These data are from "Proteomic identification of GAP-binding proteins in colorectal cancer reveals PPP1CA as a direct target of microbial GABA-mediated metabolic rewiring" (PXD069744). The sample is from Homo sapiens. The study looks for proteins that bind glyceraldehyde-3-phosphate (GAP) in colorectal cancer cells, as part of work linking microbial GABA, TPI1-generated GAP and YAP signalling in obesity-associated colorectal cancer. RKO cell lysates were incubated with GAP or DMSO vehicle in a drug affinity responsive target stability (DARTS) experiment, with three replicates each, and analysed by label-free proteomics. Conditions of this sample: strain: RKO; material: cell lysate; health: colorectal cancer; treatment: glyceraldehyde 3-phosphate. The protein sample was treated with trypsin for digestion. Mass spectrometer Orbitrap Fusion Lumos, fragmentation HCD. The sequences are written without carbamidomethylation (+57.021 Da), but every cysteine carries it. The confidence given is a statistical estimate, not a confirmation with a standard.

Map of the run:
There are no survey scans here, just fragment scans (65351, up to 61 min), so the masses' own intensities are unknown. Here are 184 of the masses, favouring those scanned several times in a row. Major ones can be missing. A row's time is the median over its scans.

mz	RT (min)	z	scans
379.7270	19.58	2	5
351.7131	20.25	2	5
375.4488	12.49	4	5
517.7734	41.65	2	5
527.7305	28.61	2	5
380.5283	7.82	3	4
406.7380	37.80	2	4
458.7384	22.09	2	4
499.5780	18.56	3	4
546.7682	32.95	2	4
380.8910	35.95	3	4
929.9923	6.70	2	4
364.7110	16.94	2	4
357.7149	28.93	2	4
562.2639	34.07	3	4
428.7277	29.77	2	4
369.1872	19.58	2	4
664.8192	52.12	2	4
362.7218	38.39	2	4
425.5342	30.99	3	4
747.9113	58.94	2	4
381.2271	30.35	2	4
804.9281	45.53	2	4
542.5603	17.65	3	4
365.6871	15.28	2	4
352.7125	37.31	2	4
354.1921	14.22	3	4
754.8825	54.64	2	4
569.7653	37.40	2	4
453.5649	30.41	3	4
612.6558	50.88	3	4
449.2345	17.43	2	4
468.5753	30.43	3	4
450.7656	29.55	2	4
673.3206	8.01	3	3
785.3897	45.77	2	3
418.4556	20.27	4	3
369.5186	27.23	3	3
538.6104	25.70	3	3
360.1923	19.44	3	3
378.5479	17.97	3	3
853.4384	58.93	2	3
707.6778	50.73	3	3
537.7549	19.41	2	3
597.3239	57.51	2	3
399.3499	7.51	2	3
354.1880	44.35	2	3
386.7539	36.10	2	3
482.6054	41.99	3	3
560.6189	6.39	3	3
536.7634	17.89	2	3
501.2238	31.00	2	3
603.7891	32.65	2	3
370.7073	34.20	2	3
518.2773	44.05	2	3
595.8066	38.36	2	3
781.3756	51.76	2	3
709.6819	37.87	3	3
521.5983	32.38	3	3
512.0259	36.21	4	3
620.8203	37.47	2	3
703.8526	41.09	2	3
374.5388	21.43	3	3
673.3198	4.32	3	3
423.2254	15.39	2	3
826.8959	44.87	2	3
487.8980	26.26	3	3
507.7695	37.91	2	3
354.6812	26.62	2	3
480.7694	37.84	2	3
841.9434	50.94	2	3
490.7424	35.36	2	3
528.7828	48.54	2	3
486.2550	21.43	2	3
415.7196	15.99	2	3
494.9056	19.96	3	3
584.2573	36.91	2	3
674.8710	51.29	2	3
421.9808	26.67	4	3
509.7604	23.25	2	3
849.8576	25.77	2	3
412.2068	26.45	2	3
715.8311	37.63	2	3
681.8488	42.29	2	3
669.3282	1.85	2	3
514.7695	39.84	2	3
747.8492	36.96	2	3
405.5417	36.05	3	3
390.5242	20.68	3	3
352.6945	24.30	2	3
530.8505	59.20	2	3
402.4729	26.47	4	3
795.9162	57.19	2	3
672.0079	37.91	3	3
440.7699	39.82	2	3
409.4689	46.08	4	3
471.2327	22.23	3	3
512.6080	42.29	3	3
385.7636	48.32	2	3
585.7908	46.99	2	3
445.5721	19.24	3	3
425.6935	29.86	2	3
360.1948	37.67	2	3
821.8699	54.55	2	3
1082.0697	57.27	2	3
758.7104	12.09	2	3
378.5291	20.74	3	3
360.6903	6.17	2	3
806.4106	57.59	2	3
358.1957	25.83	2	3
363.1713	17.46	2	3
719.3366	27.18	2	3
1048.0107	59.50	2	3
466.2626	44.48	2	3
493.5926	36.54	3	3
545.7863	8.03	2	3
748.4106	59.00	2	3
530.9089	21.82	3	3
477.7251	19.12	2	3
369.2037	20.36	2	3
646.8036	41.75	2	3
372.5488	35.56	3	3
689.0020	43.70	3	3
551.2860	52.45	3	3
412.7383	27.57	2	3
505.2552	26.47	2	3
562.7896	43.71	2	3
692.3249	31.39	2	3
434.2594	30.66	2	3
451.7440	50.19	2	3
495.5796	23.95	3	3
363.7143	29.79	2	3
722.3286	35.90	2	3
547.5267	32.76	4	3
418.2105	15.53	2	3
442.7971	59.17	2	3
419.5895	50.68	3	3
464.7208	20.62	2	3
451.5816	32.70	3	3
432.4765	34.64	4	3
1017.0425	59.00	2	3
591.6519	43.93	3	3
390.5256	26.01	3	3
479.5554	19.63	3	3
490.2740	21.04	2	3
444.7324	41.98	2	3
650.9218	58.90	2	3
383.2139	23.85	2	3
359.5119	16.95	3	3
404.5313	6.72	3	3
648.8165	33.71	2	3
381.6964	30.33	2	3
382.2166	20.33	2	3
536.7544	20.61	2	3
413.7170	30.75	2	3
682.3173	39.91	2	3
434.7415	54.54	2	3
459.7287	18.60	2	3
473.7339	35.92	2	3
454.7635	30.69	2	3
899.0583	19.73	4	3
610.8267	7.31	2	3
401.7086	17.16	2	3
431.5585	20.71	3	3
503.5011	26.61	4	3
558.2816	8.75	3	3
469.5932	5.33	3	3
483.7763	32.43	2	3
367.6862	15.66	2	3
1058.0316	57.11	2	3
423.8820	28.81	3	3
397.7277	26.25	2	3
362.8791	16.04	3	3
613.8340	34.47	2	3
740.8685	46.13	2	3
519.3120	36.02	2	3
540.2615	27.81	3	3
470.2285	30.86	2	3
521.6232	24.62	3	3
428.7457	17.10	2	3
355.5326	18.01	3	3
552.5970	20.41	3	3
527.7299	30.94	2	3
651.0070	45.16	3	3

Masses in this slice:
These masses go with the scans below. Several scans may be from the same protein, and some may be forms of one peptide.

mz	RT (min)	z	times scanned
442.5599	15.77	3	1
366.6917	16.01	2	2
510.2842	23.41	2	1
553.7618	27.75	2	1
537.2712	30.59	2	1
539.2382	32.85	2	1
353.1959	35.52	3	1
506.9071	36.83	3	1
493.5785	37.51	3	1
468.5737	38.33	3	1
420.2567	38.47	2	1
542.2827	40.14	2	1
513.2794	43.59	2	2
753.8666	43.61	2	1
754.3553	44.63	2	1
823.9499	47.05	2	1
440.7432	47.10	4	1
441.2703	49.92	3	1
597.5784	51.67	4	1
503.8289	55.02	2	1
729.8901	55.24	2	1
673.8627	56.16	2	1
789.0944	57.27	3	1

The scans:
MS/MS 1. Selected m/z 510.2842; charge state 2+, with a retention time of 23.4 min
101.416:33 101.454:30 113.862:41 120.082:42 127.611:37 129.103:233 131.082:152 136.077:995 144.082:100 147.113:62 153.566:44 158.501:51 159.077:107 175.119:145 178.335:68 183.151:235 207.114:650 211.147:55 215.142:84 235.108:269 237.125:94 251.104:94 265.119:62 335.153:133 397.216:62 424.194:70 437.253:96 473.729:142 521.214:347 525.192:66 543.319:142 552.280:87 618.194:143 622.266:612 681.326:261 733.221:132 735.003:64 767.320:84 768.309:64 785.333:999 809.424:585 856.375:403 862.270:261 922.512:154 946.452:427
Top candidate: PIKEDVYR (near certain, 99%)
Fragment matches: 136.077 imm. Y, 175.119 y1, 183.151 a2, 211.147 b2, 437.253 y3, 552.280 y4, 681.326 y5, 809.424 y6, 922.512 y7

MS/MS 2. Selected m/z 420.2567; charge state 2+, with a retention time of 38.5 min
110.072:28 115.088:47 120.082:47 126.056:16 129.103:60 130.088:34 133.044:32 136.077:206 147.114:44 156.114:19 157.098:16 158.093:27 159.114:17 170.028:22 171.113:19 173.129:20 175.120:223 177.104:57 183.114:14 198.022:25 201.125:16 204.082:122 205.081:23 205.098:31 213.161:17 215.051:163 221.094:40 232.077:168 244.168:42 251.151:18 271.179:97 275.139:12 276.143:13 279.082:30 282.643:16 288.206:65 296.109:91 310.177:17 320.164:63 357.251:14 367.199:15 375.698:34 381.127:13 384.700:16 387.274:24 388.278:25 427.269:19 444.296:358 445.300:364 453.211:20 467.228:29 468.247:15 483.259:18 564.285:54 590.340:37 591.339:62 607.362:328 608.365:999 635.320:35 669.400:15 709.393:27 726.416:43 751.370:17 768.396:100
Top candidate: LGGPSALPK (very likely, 90%)
Fragment matches: 129.103 y1-H2O, 130.088 y1-NH3, 147.114 y1, 171.113 b2, 244.168 y2, 357.251 y3, 483.259 b6, 669.400 y7, 709.393 y8-NH3, 726.416 y8

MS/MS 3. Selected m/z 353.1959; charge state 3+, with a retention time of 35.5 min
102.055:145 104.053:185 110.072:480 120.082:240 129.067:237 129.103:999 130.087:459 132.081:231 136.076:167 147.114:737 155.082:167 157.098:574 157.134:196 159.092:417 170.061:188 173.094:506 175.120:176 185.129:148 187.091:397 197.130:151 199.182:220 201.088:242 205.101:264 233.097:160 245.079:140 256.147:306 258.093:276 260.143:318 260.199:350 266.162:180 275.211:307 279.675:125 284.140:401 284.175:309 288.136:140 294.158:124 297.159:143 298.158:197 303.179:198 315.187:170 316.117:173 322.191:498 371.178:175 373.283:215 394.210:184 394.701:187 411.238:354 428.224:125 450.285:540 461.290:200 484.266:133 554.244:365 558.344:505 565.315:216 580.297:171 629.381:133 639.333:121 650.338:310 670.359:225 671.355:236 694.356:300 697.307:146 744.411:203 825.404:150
Top candidate: LAEDAPWKK (near certain, 99%)
Fragment matches: 102.055 imm. E, 129.103 y1-H2O, 130.087 y1-NH3, 147.114 y1, 157.134 a2, 159.092 imm. W, 185.129 b2, 275.211 y2, 279.675 y4^2, 316.117 internal AED, 428.224 y7-H2O^2, 461.290 y3, 558.344 y4, 629.381 y5, 744.411 y6

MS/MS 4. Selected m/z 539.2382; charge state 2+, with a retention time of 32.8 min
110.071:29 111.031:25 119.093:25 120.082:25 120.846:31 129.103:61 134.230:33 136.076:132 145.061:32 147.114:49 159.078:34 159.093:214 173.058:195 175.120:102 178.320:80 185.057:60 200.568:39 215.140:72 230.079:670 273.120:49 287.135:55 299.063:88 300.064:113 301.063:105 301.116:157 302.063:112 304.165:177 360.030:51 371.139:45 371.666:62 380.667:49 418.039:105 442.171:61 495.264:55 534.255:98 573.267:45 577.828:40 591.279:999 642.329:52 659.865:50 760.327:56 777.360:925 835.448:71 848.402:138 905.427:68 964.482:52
Top candidate: DGGAWGTEQ[Deamidated]R (near certain, 99%)
Fragment matches: 145.061 a2, 159.078 internal GT, 159.093 imm. W, 173.058 b2, 175.120 y1, 230.079 b3, 273.120 a4, 287.135 y2-NH3, 301.116 b4, 304.165 y2, 380.667 y6-NH3^2, 534.255 y4, 573.267 y5-H2O, 591.279 y5, 760.327 y6-NH3, 777.360 y6, 848.402 y7, 905.427 y8

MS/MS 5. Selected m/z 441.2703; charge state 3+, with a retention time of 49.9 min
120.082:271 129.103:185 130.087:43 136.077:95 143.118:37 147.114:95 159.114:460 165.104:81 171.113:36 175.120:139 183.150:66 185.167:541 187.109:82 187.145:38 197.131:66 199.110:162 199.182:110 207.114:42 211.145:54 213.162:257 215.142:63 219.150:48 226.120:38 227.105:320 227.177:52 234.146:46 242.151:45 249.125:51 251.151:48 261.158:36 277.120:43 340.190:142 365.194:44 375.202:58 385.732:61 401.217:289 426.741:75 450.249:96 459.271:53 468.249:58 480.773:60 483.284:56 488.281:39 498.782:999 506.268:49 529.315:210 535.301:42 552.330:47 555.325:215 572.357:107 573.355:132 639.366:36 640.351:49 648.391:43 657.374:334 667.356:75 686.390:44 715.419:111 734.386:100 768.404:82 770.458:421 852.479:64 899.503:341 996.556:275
Top candidate: VILPEIQKPER (near certain, 99%)
Fragment matches: 175.120 y1, 183.150 internal LP-CO, 185.167 a2, 199.110 internal PE-CO, 199.182 internal IL-CO, 211.145 internal LP, 213.162 b2, 227.105 internal PE, 227.177 internal IL, 242.151 internal IQ, 340.190 internal LPE, 385.732 y6^2, 401.217 y3, 468.249 internal PEIQ, 498.782 y8^2, 529.315 y4, 555.325 y9^2, 639.366 y5-H2O, 640.351 y5-NH3, 657.374 y5, 770.458 y6, 899.503 y7, 996.556 y8

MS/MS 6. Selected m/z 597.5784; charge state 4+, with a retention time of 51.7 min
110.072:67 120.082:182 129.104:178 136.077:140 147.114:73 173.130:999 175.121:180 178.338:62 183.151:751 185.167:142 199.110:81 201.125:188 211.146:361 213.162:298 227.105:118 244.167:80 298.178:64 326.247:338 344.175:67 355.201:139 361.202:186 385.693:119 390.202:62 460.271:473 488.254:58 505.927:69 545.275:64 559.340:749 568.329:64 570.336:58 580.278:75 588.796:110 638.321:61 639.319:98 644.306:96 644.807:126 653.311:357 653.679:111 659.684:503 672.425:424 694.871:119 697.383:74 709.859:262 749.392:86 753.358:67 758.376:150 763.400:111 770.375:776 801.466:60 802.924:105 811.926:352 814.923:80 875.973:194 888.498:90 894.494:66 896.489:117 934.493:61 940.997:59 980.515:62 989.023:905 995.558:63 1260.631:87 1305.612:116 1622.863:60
Top candidate: SLPLPEKPHKEENSEIVVWR (near certain, 99%)
Fragment matches: 110.072 imm. H, 173.130 a2, 175.121 y1, 183.151 internal LP-CO, 185.167 internal IV-CO, 199.110 internal PE-CO, 201.125 b2, 211.146 internal LP, 213.162 internal IV, 227.105 internal PE, 298.178 b3, 344.175 y2-NH3, 355.201 internal PEK, 361.202 y2, 460.271 y3, 559.340 y4, 659.684 y16^3, 672.425 y5, 694.871 y11^2, 697.383 y17^3, 763.400 y12^2, 801.466 y6, 802.924 y13-H2O^2, 811.926 y13^2, 875.973 y14^2, 888.498 y7, 980.515 y16-NH3^2, 989.023 y16^2, 1260.631 y10

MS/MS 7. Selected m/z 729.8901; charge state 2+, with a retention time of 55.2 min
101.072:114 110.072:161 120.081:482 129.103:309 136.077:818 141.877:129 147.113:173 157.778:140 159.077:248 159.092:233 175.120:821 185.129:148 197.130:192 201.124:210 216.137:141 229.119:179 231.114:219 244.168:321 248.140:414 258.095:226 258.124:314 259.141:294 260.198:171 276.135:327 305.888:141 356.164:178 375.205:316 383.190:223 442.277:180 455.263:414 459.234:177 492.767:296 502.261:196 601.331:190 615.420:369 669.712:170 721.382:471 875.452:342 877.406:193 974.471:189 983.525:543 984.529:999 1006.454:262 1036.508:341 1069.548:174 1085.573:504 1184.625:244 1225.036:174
Top candidate: QFVTPADVVSGNPK (very likely, 90%)
Fragment matches: 101.072 a1, 120.081 imm. F, 129.103 y1-H2O, 147.113 y1, 244.168 y2, 248.140 a2, 258.124 b2-H2O, 276.135 b2, 375.205 b3, 502.261 y5, 601.331 y6, 721.382 p-NH3^2, 983.525 y10

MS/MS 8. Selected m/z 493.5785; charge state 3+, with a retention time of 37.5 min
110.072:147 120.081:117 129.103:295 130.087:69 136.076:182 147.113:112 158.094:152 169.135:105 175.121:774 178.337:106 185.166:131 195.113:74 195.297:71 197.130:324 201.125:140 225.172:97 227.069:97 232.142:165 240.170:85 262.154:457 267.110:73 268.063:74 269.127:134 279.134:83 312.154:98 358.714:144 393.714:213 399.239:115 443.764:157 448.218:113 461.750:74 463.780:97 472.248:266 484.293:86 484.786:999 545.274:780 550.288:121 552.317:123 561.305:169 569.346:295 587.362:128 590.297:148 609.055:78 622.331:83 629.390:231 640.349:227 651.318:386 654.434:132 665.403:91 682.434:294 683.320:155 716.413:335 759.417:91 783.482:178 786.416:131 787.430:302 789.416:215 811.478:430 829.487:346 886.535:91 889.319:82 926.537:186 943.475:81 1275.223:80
Top candidate: LSN[Deamidated]RPAFM[Oxidation]PSEGR (near certain, 98%)
Fragment matches: 120.081 imm. F, 158.094 y1-NH3, 175.121 y1, 201.125 b2, 232.142 y2, 448.218 y4, 472.248 b4, 545.274 y5, 622.331 b6-H2O, 640.349 b6, 651.318 y12-CH4SO^2, 683.320 y12^2, 759.417 a7, 787.430 b7, 943.475 y9-CH4SO

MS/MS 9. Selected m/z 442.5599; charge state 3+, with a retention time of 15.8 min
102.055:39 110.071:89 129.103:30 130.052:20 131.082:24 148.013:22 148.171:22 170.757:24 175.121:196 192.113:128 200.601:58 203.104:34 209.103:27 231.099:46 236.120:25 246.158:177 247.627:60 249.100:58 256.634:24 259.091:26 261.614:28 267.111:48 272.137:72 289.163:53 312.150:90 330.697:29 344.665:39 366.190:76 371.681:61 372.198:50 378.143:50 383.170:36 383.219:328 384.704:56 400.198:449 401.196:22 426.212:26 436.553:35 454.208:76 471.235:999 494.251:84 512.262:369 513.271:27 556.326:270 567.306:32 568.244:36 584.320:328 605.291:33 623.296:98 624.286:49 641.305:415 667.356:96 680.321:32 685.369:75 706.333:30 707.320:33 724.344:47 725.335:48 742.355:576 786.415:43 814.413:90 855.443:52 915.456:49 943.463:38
Top candidate: RDQALTEEHAR (near certain, 99%)
Fragment matches: 102.055 imm. E, 110.071 imm. H, 175.121 y1, 192.113 y3^2, 200.601 b3^2, 203.104 internal TE-CO, 209.103 internal HA, 231.099 internal TE, 236.120 b4^2, 246.158 y2, 247.627 y4-H2O^2, 249.100 internal EH-H2O, 256.634 y4^2, 267.111 internal EH, 272.137 b2, 312.150 y5-H2O^2, 366.190 y3-NH3, 371.681 y6^2, 372.198 a3, 383.170 b3-NH3, 383.219 y3, 400.198 b3, 436.553 p-H2O^3, 454.208 b4-NH3, 471.235 b4, 494.251 y4-H2O, 512.262 y4, 556.326 a5, 584.320 b5, 623.296 y5-H2O, 624.286 y5-NH3, 641.305 y5, 667.356 b6-H2O, 685.369 b6, 724.344 y6-H2O, 725.335 y6-NH3, 742.355 y6, 786.415 a7, 814.413 b7, 855.443 y7, 915.456 a8, 943.463 b8

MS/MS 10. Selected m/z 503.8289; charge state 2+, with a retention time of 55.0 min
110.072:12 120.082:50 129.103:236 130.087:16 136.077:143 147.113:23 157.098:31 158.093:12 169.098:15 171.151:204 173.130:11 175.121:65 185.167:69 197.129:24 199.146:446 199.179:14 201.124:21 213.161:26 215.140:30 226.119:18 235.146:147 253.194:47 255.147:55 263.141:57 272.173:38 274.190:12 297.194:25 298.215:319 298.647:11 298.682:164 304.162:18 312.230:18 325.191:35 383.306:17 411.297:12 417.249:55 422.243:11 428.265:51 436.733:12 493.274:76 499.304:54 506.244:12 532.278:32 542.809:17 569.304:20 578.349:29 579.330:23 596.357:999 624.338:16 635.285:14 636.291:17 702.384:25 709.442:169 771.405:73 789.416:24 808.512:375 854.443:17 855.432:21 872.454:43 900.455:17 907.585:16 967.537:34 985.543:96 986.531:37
Top candidate: VVVIPAGVPR (near certain, 99%)
Fragment matches: 129.103 internal GV-CO, 157.098 internal GV, 158.093 y1-NH3, 169.098 internal PA, 171.151 a2, 175.121 y1, 185.167 internal VI-CO, 197.129 internal VP, 199.146 b2, 213.161 internal VI, 226.119 internal PAG, 255.147 y2-NH3, 272.173 y2, 298.215 b3, 298.682 y6^2, 312.230 internal VVI, 325.191 internal PAGV, 383.306 a4, 411.297 b4, 422.243 internal PAGVP, 428.265 y4, 499.304 y5, 579.330 y6-NH3, 596.357 y6, 709.442 y7, 808.512 y8, 907.585 y9

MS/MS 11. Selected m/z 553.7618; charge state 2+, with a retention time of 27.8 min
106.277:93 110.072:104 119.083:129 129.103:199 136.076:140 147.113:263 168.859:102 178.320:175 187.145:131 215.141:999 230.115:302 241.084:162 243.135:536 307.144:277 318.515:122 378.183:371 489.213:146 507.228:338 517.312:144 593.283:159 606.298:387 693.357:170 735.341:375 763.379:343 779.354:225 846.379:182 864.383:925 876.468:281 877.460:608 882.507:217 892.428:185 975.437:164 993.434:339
Top candidate: LEEEVEACK (near certain, 99%)
Fragment matches: 129.103 y1-H2O, 147.113 y1, 215.141 a2, 243.135 b2, 307.144 y2, 378.183 y3, 489.213 y4-H2O, 507.228 y4, 606.298 y5, 735.341 y6, 846.379 y7-H2O, 864.383 y7, 993.434 y8

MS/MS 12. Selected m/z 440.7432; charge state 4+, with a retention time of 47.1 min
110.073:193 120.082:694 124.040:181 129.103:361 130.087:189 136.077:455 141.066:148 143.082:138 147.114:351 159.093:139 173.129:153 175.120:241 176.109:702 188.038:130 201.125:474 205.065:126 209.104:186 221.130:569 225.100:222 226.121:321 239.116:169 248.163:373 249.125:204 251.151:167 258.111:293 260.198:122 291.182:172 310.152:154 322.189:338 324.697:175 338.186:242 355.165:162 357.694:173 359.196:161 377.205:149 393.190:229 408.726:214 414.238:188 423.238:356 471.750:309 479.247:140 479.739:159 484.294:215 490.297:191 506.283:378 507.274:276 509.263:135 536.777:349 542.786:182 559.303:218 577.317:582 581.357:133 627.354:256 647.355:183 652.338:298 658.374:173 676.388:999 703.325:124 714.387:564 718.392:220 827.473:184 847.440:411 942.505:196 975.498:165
Top candidate: IAHTPGVAADLSHIETK (near certain, 99%)
Fragment matches: 110.073 imm. H, 129.103 y1-H2O, 130.087 y1-NH3, 147.114 y1, 248.163 y2, 258.111 internal AAD, 310.152 internal AHT, 322.189 b3, 338.186 internal LSH, 357.694 y6^2, 359.196 y3-H2O, 377.205 y3, 393.190 internal HTPG, 414.238 y7^2, 423.238 b4, 471.750 y8^2, 490.297 y4, 507.274 y9^2, 542.786 y10^2, 559.303 b6-H2O, 577.317 b6, 627.354 y5, 658.374 b7-H2O, 676.388 b7, 714.387 y6, 827.473 y7, 942.505 y8

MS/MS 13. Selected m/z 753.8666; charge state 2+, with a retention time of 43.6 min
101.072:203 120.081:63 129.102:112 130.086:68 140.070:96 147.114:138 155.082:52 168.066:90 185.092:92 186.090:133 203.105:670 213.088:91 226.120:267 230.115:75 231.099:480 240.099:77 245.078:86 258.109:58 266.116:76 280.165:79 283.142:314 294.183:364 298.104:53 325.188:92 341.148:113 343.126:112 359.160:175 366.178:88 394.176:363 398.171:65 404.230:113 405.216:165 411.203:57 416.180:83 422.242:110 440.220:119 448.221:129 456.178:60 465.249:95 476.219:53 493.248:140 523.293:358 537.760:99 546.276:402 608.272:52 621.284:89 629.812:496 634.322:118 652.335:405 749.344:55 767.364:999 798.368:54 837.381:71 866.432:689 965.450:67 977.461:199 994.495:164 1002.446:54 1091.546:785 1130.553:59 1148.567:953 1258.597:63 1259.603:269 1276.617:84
Top candidate: TEQGPQVDETQFK (near certain, 99%)
Fragment matches: 101.072 imm. Q, 120.081 imm. F, 129.102 y1-H2O, 130.086 y1-NH3, 147.114 y1, 155.082 internal GP, 186.090 internal QG, 203.105 a2, 213.088 b2-H2O, 226.120 internal PQ, 230.115 internal TQ, 231.099 b2, 240.099 internal EQ-H2O, 245.078 internal DE, 258.109 internal EQ, 283.142 internal QGP, 294.183 y2, 325.188 internal PQV, 341.148 b3-H2O, 359.160 b3, 398.171 b4-H2O, 404.230 y3-H2O, 405.216 y3-NH3, 411.203 internal QGPQ, 416.180 b4, 422.242 y3, 440.220 internal PQVD, 523.293 y4, 537.760 y9-NH3^2, 546.276 y9^2, 629.812 y11-H2O^2, 634.322 y5-H2O, 652.335 y5, 767.364 y6, 837.381 b8-H2O, 866.432 y7, 977.461 y8-NH3, 994.495 y8, 1091.546 y9, 1130.553 y10-H2O, 1148.567 y10, 1259.603 y11-NH3, 1276.617 y11

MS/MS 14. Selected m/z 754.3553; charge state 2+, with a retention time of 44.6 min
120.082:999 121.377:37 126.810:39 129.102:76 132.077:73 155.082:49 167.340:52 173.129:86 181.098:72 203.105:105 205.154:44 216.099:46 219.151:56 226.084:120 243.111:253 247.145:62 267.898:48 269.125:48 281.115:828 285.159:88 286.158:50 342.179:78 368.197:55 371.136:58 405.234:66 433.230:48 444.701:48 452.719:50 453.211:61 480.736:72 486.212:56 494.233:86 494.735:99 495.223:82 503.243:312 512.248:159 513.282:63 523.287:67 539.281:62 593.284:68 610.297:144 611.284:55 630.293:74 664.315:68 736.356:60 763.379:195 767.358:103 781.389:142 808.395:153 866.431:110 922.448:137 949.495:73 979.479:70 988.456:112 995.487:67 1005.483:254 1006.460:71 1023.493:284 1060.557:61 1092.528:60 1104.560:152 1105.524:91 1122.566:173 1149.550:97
Against scan 13, this peptide measures about 0.98 Da heavier. Recurring here: scan 13's y4, y6 and y7. Moved by the same mass: that scan's y8 to 995.487, y9 to 1092.528, y10 to 1149.550.
Top candidate: TEQGPQ[Deamidated]VDETQFK (very likely, 85%)
Fragment matches: 120.082 imm. F, 129.102 y1-H2O, 203.105 a2, 495.223 b5-H2O, 523.287 y4, 630.293 y11-H2O^2, 767.358 y6, 866.431 y7, 995.487 y8, 1092.528 y9, 1149.550 y10

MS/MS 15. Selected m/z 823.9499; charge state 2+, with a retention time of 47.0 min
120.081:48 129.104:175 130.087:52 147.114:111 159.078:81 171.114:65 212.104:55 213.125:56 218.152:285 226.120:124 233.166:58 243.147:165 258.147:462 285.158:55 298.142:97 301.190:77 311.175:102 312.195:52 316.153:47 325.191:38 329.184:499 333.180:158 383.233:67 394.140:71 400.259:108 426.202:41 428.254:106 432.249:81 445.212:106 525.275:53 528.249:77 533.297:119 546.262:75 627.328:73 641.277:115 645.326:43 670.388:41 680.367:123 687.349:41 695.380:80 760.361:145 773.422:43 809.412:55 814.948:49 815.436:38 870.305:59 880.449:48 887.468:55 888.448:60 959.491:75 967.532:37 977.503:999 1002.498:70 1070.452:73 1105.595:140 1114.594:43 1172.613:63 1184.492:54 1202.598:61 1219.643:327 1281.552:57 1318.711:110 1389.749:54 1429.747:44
Top candidate: TGVAVNKPAEFTVDAK (near certain, 99%)
Fragment matches: 120.081 imm. F, 129.104 y1-H2O, 130.087 y1-NH3, 147.114 y1, 159.078 b2, 171.114 internal VA, 218.152 y2, 243.147 internal NK, 258.147 b3, 285.158 internal AVN, 298.142 internal PAE, 301.190 a4, 311.175 b4-H2O, 316.153 y3-NH3, 329.184 b4, 333.180 y3, 400.259 a5, 428.254 b5, 432.249 y4, 445.212 internal PAEF, 525.275 b6-NH3, 533.297 y5, 546.262 internal PAEFT, 645.326 internal PAEFTV, 670.388 b7, 680.367 y6, 695.380 y13^2, 773.422 y15^2, 809.412 y7, 814.948 p-H2O^2, 815.436 p-NH3^2, 880.449 y8, 959.491 y9-H2O, 967.532 b10, 977.503 y9, 1105.595 y10, 1114.594 b11, 1219.643 y11, 1318.711 y12, 1389.749 y13, 1429.747 b14

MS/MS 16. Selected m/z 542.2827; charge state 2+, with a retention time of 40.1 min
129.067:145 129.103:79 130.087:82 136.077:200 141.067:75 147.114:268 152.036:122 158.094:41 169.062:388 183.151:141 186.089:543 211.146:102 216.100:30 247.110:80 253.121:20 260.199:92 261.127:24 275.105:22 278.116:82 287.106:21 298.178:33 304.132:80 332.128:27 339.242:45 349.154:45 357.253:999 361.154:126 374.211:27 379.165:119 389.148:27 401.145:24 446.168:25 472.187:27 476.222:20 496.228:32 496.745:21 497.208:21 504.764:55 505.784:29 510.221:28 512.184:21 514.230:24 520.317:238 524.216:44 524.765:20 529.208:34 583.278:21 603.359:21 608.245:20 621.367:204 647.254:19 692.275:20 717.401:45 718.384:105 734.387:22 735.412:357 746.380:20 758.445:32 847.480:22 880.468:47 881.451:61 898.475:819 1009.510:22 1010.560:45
Top candidate: GQYNTYPIK (near certain, 99%)
Fragment matches: 129.103 y1-H2O, 130.087 y1-NH3, 136.077 imm. Y, 147.114 y1, 158.094 a2, 169.062 b2-NH3, 183.151 internal PI-CO, 186.089 b2, 211.146 internal PI, 216.100 internal NT, 260.199 y2, 261.127 internal YP, 278.116 internal YN, 332.128 b3-NH3, 339.242 y3-H2O, 349.154 b3, 357.253 y3, 361.154 internal YNT-H2O, 374.211 internal YPI, 379.165 internal YNT, 446.168 b4-NH3, 504.764 y8-H2O^2, 520.317 y4, 603.359 y5-H2O, 621.367 y5, 717.401 y6-H2O, 718.384 y6-NH3, 735.412 y6, 880.468 y7-H2O, 881.451 y7-NH3, 898.475 y7, 1009.510 y8-NH3

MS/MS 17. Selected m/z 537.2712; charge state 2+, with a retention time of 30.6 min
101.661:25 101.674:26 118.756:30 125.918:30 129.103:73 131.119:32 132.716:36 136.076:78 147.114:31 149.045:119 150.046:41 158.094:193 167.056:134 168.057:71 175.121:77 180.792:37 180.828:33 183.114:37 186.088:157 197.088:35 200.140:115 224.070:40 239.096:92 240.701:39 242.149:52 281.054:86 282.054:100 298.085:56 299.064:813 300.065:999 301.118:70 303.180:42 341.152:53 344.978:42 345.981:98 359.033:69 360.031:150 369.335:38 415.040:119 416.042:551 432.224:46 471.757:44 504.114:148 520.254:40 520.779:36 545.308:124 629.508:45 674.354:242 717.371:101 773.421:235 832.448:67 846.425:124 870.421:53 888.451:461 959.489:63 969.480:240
Top candidate: NADVELQ[Deamidated]QR (very likely, 95%)
Fragment matches: 158.094 a2, 175.121 y1, 186.088 b2, 301.118 b3, 303.180 y2, 432.224 y3, 545.308 y4, 674.354 y5, 773.421 y6, 888.451 y7, 959.489 y8

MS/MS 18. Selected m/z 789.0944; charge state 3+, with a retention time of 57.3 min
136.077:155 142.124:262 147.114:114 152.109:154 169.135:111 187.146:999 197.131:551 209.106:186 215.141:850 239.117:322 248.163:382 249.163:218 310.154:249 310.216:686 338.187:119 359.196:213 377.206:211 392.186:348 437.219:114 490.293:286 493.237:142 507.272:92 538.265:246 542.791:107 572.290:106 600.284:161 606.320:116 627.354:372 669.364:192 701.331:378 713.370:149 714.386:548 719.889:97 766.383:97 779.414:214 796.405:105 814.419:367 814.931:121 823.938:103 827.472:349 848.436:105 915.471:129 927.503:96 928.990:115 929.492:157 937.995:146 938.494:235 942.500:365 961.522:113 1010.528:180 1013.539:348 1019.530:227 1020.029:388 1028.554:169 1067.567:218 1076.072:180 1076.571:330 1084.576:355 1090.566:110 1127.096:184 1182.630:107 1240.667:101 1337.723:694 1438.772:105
Relative to scan 12, this peptide measures about 605.32 Da heavier. Shared peaks include scan 12's y3, y4, y5, y6, y7, y8, y9^2 and y10^2. Moved by the same mass: scan 12's b3 to 927.503 (b8 here), b4 to 1028.554 (b9 here), b6 to 1182.630 (b11 here).
Top candidate: LTLYDIAHTPGVAADLSHIETK (near certain, 99%)
Fragment matches: 136.077 imm. Y, 147.114 y1, 187.146 a2, 197.131 b2-H2O, 209.106 internal AH, 215.141 b2, 239.117 internal HT, 248.163 y2, 310.154 internal AHT, 310.216 b3-H2O, 338.187 internal LSH, 359.196 y3-H2O, 377.206 y3, 392.186 internal LYD, 437.219 internal DIAH, 490.293 y4, 493.237 internal TLYD, 507.272 y9^2, 542.791 y10^2, 606.320 b5, 627.354 y5, 669.364 y13^2, 714.386 y6, 719.889 y14^2, 779.414 y15-H2O^2, 814.931 y16-H2O^2, 823.938 y16^2, 827.472 y7, 927.503 b8, 928.990 y18-H2O^2, 929.492 b18-H2O^2, 937.995 y18^2, 938.494 b18^2, 942.500 y8, 1013.539 y9, 1019.530 y19^2, 1020.029 y19^2 isotope, 1028.554 b9, 1076.072 y20^2, 1076.571 y20^2 isotope, 1084.576 y10, 1182.630 b11, 1240.667 y12, 1337.723 y13, 1438.772 y14

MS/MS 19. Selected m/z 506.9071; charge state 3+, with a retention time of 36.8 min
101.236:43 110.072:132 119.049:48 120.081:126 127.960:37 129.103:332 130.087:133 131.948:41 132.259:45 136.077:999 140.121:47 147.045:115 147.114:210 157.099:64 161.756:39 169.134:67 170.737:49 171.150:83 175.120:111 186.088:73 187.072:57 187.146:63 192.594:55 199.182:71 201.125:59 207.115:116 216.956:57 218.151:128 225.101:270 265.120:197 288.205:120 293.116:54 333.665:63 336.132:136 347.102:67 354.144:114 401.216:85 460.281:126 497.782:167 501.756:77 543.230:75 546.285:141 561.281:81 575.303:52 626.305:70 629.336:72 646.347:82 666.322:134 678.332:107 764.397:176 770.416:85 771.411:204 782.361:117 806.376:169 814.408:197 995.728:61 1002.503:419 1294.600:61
Top candidate: YESHPVCADLQ[Deamidated]AK (near certain, 98%)
Fragment matches: 110.072 imm. H, 129.103 y1-H2O, 130.087 y1-NH3, 136.077 imm. Y, 147.114 y1, 187.072 internal AD, 201.125 y2-NH3, 218.151 y2, 225.101 internal SH, 265.120 a2, 293.116 b2, 336.132 internal ESH-H2O, 347.102 internal CAD, 354.144 internal ESH, 460.281 y4, 501.756 y9^2, 543.230 internal PVCAD, 561.281 y10-H2O^2, 575.303 y5, 646.347 y6, 678.332 y12^2, 806.376 y7, 1002.503 y9

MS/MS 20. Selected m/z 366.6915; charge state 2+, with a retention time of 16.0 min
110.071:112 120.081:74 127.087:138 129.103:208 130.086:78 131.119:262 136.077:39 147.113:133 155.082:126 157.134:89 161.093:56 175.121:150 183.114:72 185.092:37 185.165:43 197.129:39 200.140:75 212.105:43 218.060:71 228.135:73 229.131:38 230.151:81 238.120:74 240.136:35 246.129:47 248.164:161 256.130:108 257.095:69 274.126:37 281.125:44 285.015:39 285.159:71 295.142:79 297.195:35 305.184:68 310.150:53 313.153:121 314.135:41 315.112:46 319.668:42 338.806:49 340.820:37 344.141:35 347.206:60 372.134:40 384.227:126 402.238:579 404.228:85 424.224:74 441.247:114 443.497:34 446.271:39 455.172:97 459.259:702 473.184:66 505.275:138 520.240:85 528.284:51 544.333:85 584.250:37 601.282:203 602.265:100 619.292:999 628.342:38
Top candidate: ICGPGTK (near certain, 99%)
Fragment matches: 127.087 internal GP-CO, 129.103 y1-H2O, 130.086 y1-NH3, 147.113 y1, 155.082 internal GP, 212.105 internal GPG, 218.060 internal CG, 230.151 y2-H2O, 238.120 internal PGT-H2O, 246.129 a2, 248.164 y2, 256.130 internal PGT, 274.126 b2, 305.184 y3, 310.150 y6^2, 313.153 internal GPGT, 315.112 internal CGP, 372.134 internal CGPG, 384.227 y4-H2O, 402.238 y4, 441.247 y5-H2O, 459.259 y5, 601.282 y6-H2O, 602.265 y6-NH3, 619.292 y6

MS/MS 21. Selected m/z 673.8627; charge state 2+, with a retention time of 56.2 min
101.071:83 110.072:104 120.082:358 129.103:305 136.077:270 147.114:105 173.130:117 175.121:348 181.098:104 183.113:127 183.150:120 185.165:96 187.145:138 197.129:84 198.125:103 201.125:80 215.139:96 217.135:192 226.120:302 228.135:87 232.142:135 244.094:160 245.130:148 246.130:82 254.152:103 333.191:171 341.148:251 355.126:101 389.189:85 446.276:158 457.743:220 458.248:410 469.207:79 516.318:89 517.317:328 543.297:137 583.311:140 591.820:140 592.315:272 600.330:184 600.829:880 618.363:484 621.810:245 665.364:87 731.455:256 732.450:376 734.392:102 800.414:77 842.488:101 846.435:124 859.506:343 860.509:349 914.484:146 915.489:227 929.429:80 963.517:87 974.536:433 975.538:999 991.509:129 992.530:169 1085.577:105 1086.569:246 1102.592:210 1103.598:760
Top candidate: FPQDQLTALTGR (near certain, 99%)
Fragment matches: 101.071 imm. Q, 120.082 imm. F, 175.121 y1, 217.135 a2, 232.142 y2, 245.130 b2, 333.191 y3, 341.148 internal PQD, 446.276 y4, 469.207 internal PQDQ, 517.317 y5, 591.820 y11-NH3^2, 600.330 y11^2, 618.363 y6, 731.455 y7, 842.488 y8-NH3, 859.506 y8, 860.509 y8 isotope, 974.536 y9, 1085.577 y10-NH3, 1102.592 y10

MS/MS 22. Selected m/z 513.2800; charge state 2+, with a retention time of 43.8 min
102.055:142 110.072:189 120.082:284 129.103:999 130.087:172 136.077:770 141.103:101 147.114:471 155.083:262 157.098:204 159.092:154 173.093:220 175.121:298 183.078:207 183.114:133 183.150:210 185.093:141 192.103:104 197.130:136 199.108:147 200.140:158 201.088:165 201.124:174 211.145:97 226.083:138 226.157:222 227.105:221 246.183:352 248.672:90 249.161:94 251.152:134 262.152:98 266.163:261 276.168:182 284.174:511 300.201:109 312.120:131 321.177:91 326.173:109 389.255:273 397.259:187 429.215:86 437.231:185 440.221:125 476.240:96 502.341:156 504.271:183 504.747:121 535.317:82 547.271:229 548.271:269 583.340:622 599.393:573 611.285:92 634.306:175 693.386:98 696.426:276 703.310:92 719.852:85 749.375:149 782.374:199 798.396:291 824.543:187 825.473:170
Top candidate: Q[Deamidated]AEIWLHK (near certain, 99%)
Fragment matches: 102.055 a1, 110.072 imm. H, 129.103 y1-H2O, 130.087 y1-NH3, 147.114 y1, 159.092 imm. W, 173.093 a2, 183.078 b2-H2O, 201.088 b2, 266.163 y2-H2O, 284.174 y2, 312.120 b3-H2O, 397.259 y3, 429.215 internal EIW, 437.231 internal WLH, 440.221 b7^2, 504.271 p-H2O^2, 583.340 y4, 611.285 b5-H2O, 696.426 y5, 825.473 y6

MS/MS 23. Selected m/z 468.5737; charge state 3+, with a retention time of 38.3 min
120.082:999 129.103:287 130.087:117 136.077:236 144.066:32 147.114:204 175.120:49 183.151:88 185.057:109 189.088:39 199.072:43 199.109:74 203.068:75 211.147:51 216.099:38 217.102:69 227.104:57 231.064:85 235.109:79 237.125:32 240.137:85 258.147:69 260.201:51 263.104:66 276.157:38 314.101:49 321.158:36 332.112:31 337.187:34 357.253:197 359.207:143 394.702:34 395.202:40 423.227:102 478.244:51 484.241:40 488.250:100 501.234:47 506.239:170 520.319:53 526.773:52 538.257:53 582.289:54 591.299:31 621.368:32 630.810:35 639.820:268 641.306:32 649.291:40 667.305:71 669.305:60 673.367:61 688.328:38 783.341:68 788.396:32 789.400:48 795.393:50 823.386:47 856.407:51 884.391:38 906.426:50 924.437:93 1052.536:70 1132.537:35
Relative to scan 16, this peptide measures about 320.15 Da heavier. Shared peaks include that scan's y1, y2, y3, y4 and y5. Shifted by that mass: that scan's b2 to 506.239 (b4 here), b3 to 669.305 (b5 here).
Top candidate: YRGQ[Deamidated]YNTYPIK (very likely, 90%)
Fragment matches: 129.103 y1-H2O, 130.087 y1-NH3, 136.077 imm. Y, 147.114 y1, 260.201 y2, 357.253 y3, 359.207 y6-H2O^2, 478.244 a4, 506.239 b4, 520.319 y4, 621.368 y5, 641.306 a5, 669.305 b5, 783.341 b6, 856.407 a7, 884.391 b7

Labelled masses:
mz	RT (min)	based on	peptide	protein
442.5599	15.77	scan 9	RDQALTEEHAR	ACTN1
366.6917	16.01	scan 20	ICGPGTK	CALR (or a close relative)
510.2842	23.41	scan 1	PIKEDVYR	PPT1
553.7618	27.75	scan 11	LEEEVEACK	MACF1
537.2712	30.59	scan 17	NADVELQ[Deamidated]QR	AP2A1 (or a close relative)
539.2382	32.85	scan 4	DGGAWGTEQ[Deamidated]R	LGALS1
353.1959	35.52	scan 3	LAEDAPWKK	FLNA (or a close relative)
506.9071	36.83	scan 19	YESHPVCADLQ[Deamidated]AK	CHCHD3
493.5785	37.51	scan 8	LSN[Deamidated]RPAFM[Oxidation]PSEGR	ACTN1
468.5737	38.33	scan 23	YRGQ[Deamidated]YNTYPIK	SEC61A1
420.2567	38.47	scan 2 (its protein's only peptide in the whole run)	LGGPSALPK	LRRC58 (rests on one peptide)
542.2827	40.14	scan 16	GQYNTYPIK	SEC61A1
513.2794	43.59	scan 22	Q[Deamidated]AEIWLHK	TSFM
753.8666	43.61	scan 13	TEQGPQVDETQFK	ALDH2
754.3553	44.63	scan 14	TEQGPQ[Deamidated]VDETQFK	ALDH2
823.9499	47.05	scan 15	TGVAVNKPAEFTVDAK	FLNA
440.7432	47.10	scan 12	IAHTPGVAADLSHIETK	MDH2
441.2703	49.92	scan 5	VILPEIQKPER	SEC61A1
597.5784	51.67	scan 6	SLPLPEKPHKEENSEIVVWR	QSOX2
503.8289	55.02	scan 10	VVVIPAGVPR	MDH2
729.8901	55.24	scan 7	QFVTPADVVSGNPK	PLS3 (or a close relative)
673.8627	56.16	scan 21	FPQDQLTALTGR	MDH2
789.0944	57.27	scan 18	LTLYDIAHTPGVAADLSHIETK	MDH2

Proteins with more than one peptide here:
- Scans 3 and 15: 2 peptides of Filamin-A (FLNA, P21333). These scans cover residues 35-43 and 685-700 of its 2647 residues. 1 of the peptides could also come from a close relative.
- Scans 5, 16 and 23: 3 peptides of Protein transport protein Sec61 subunit alpha isoform 1 (SEC61A1, P61619). These scans cover residues 14-24 and 272-282 of its 476 residues.
- Scans 8 and 9: 2 peptides of Alpha-actinin-1 (ACTN1, P12814). These scans cover residues 347-359 and 614-624 of its 892 residues.
- Scans 10, 12, 18 and 21: 4 peptides of Malate dehydrogenase, mitochondrial (MDH2, P40926). These scans cover residues 53-74, 95-104 and 218-229 of its 338 residues.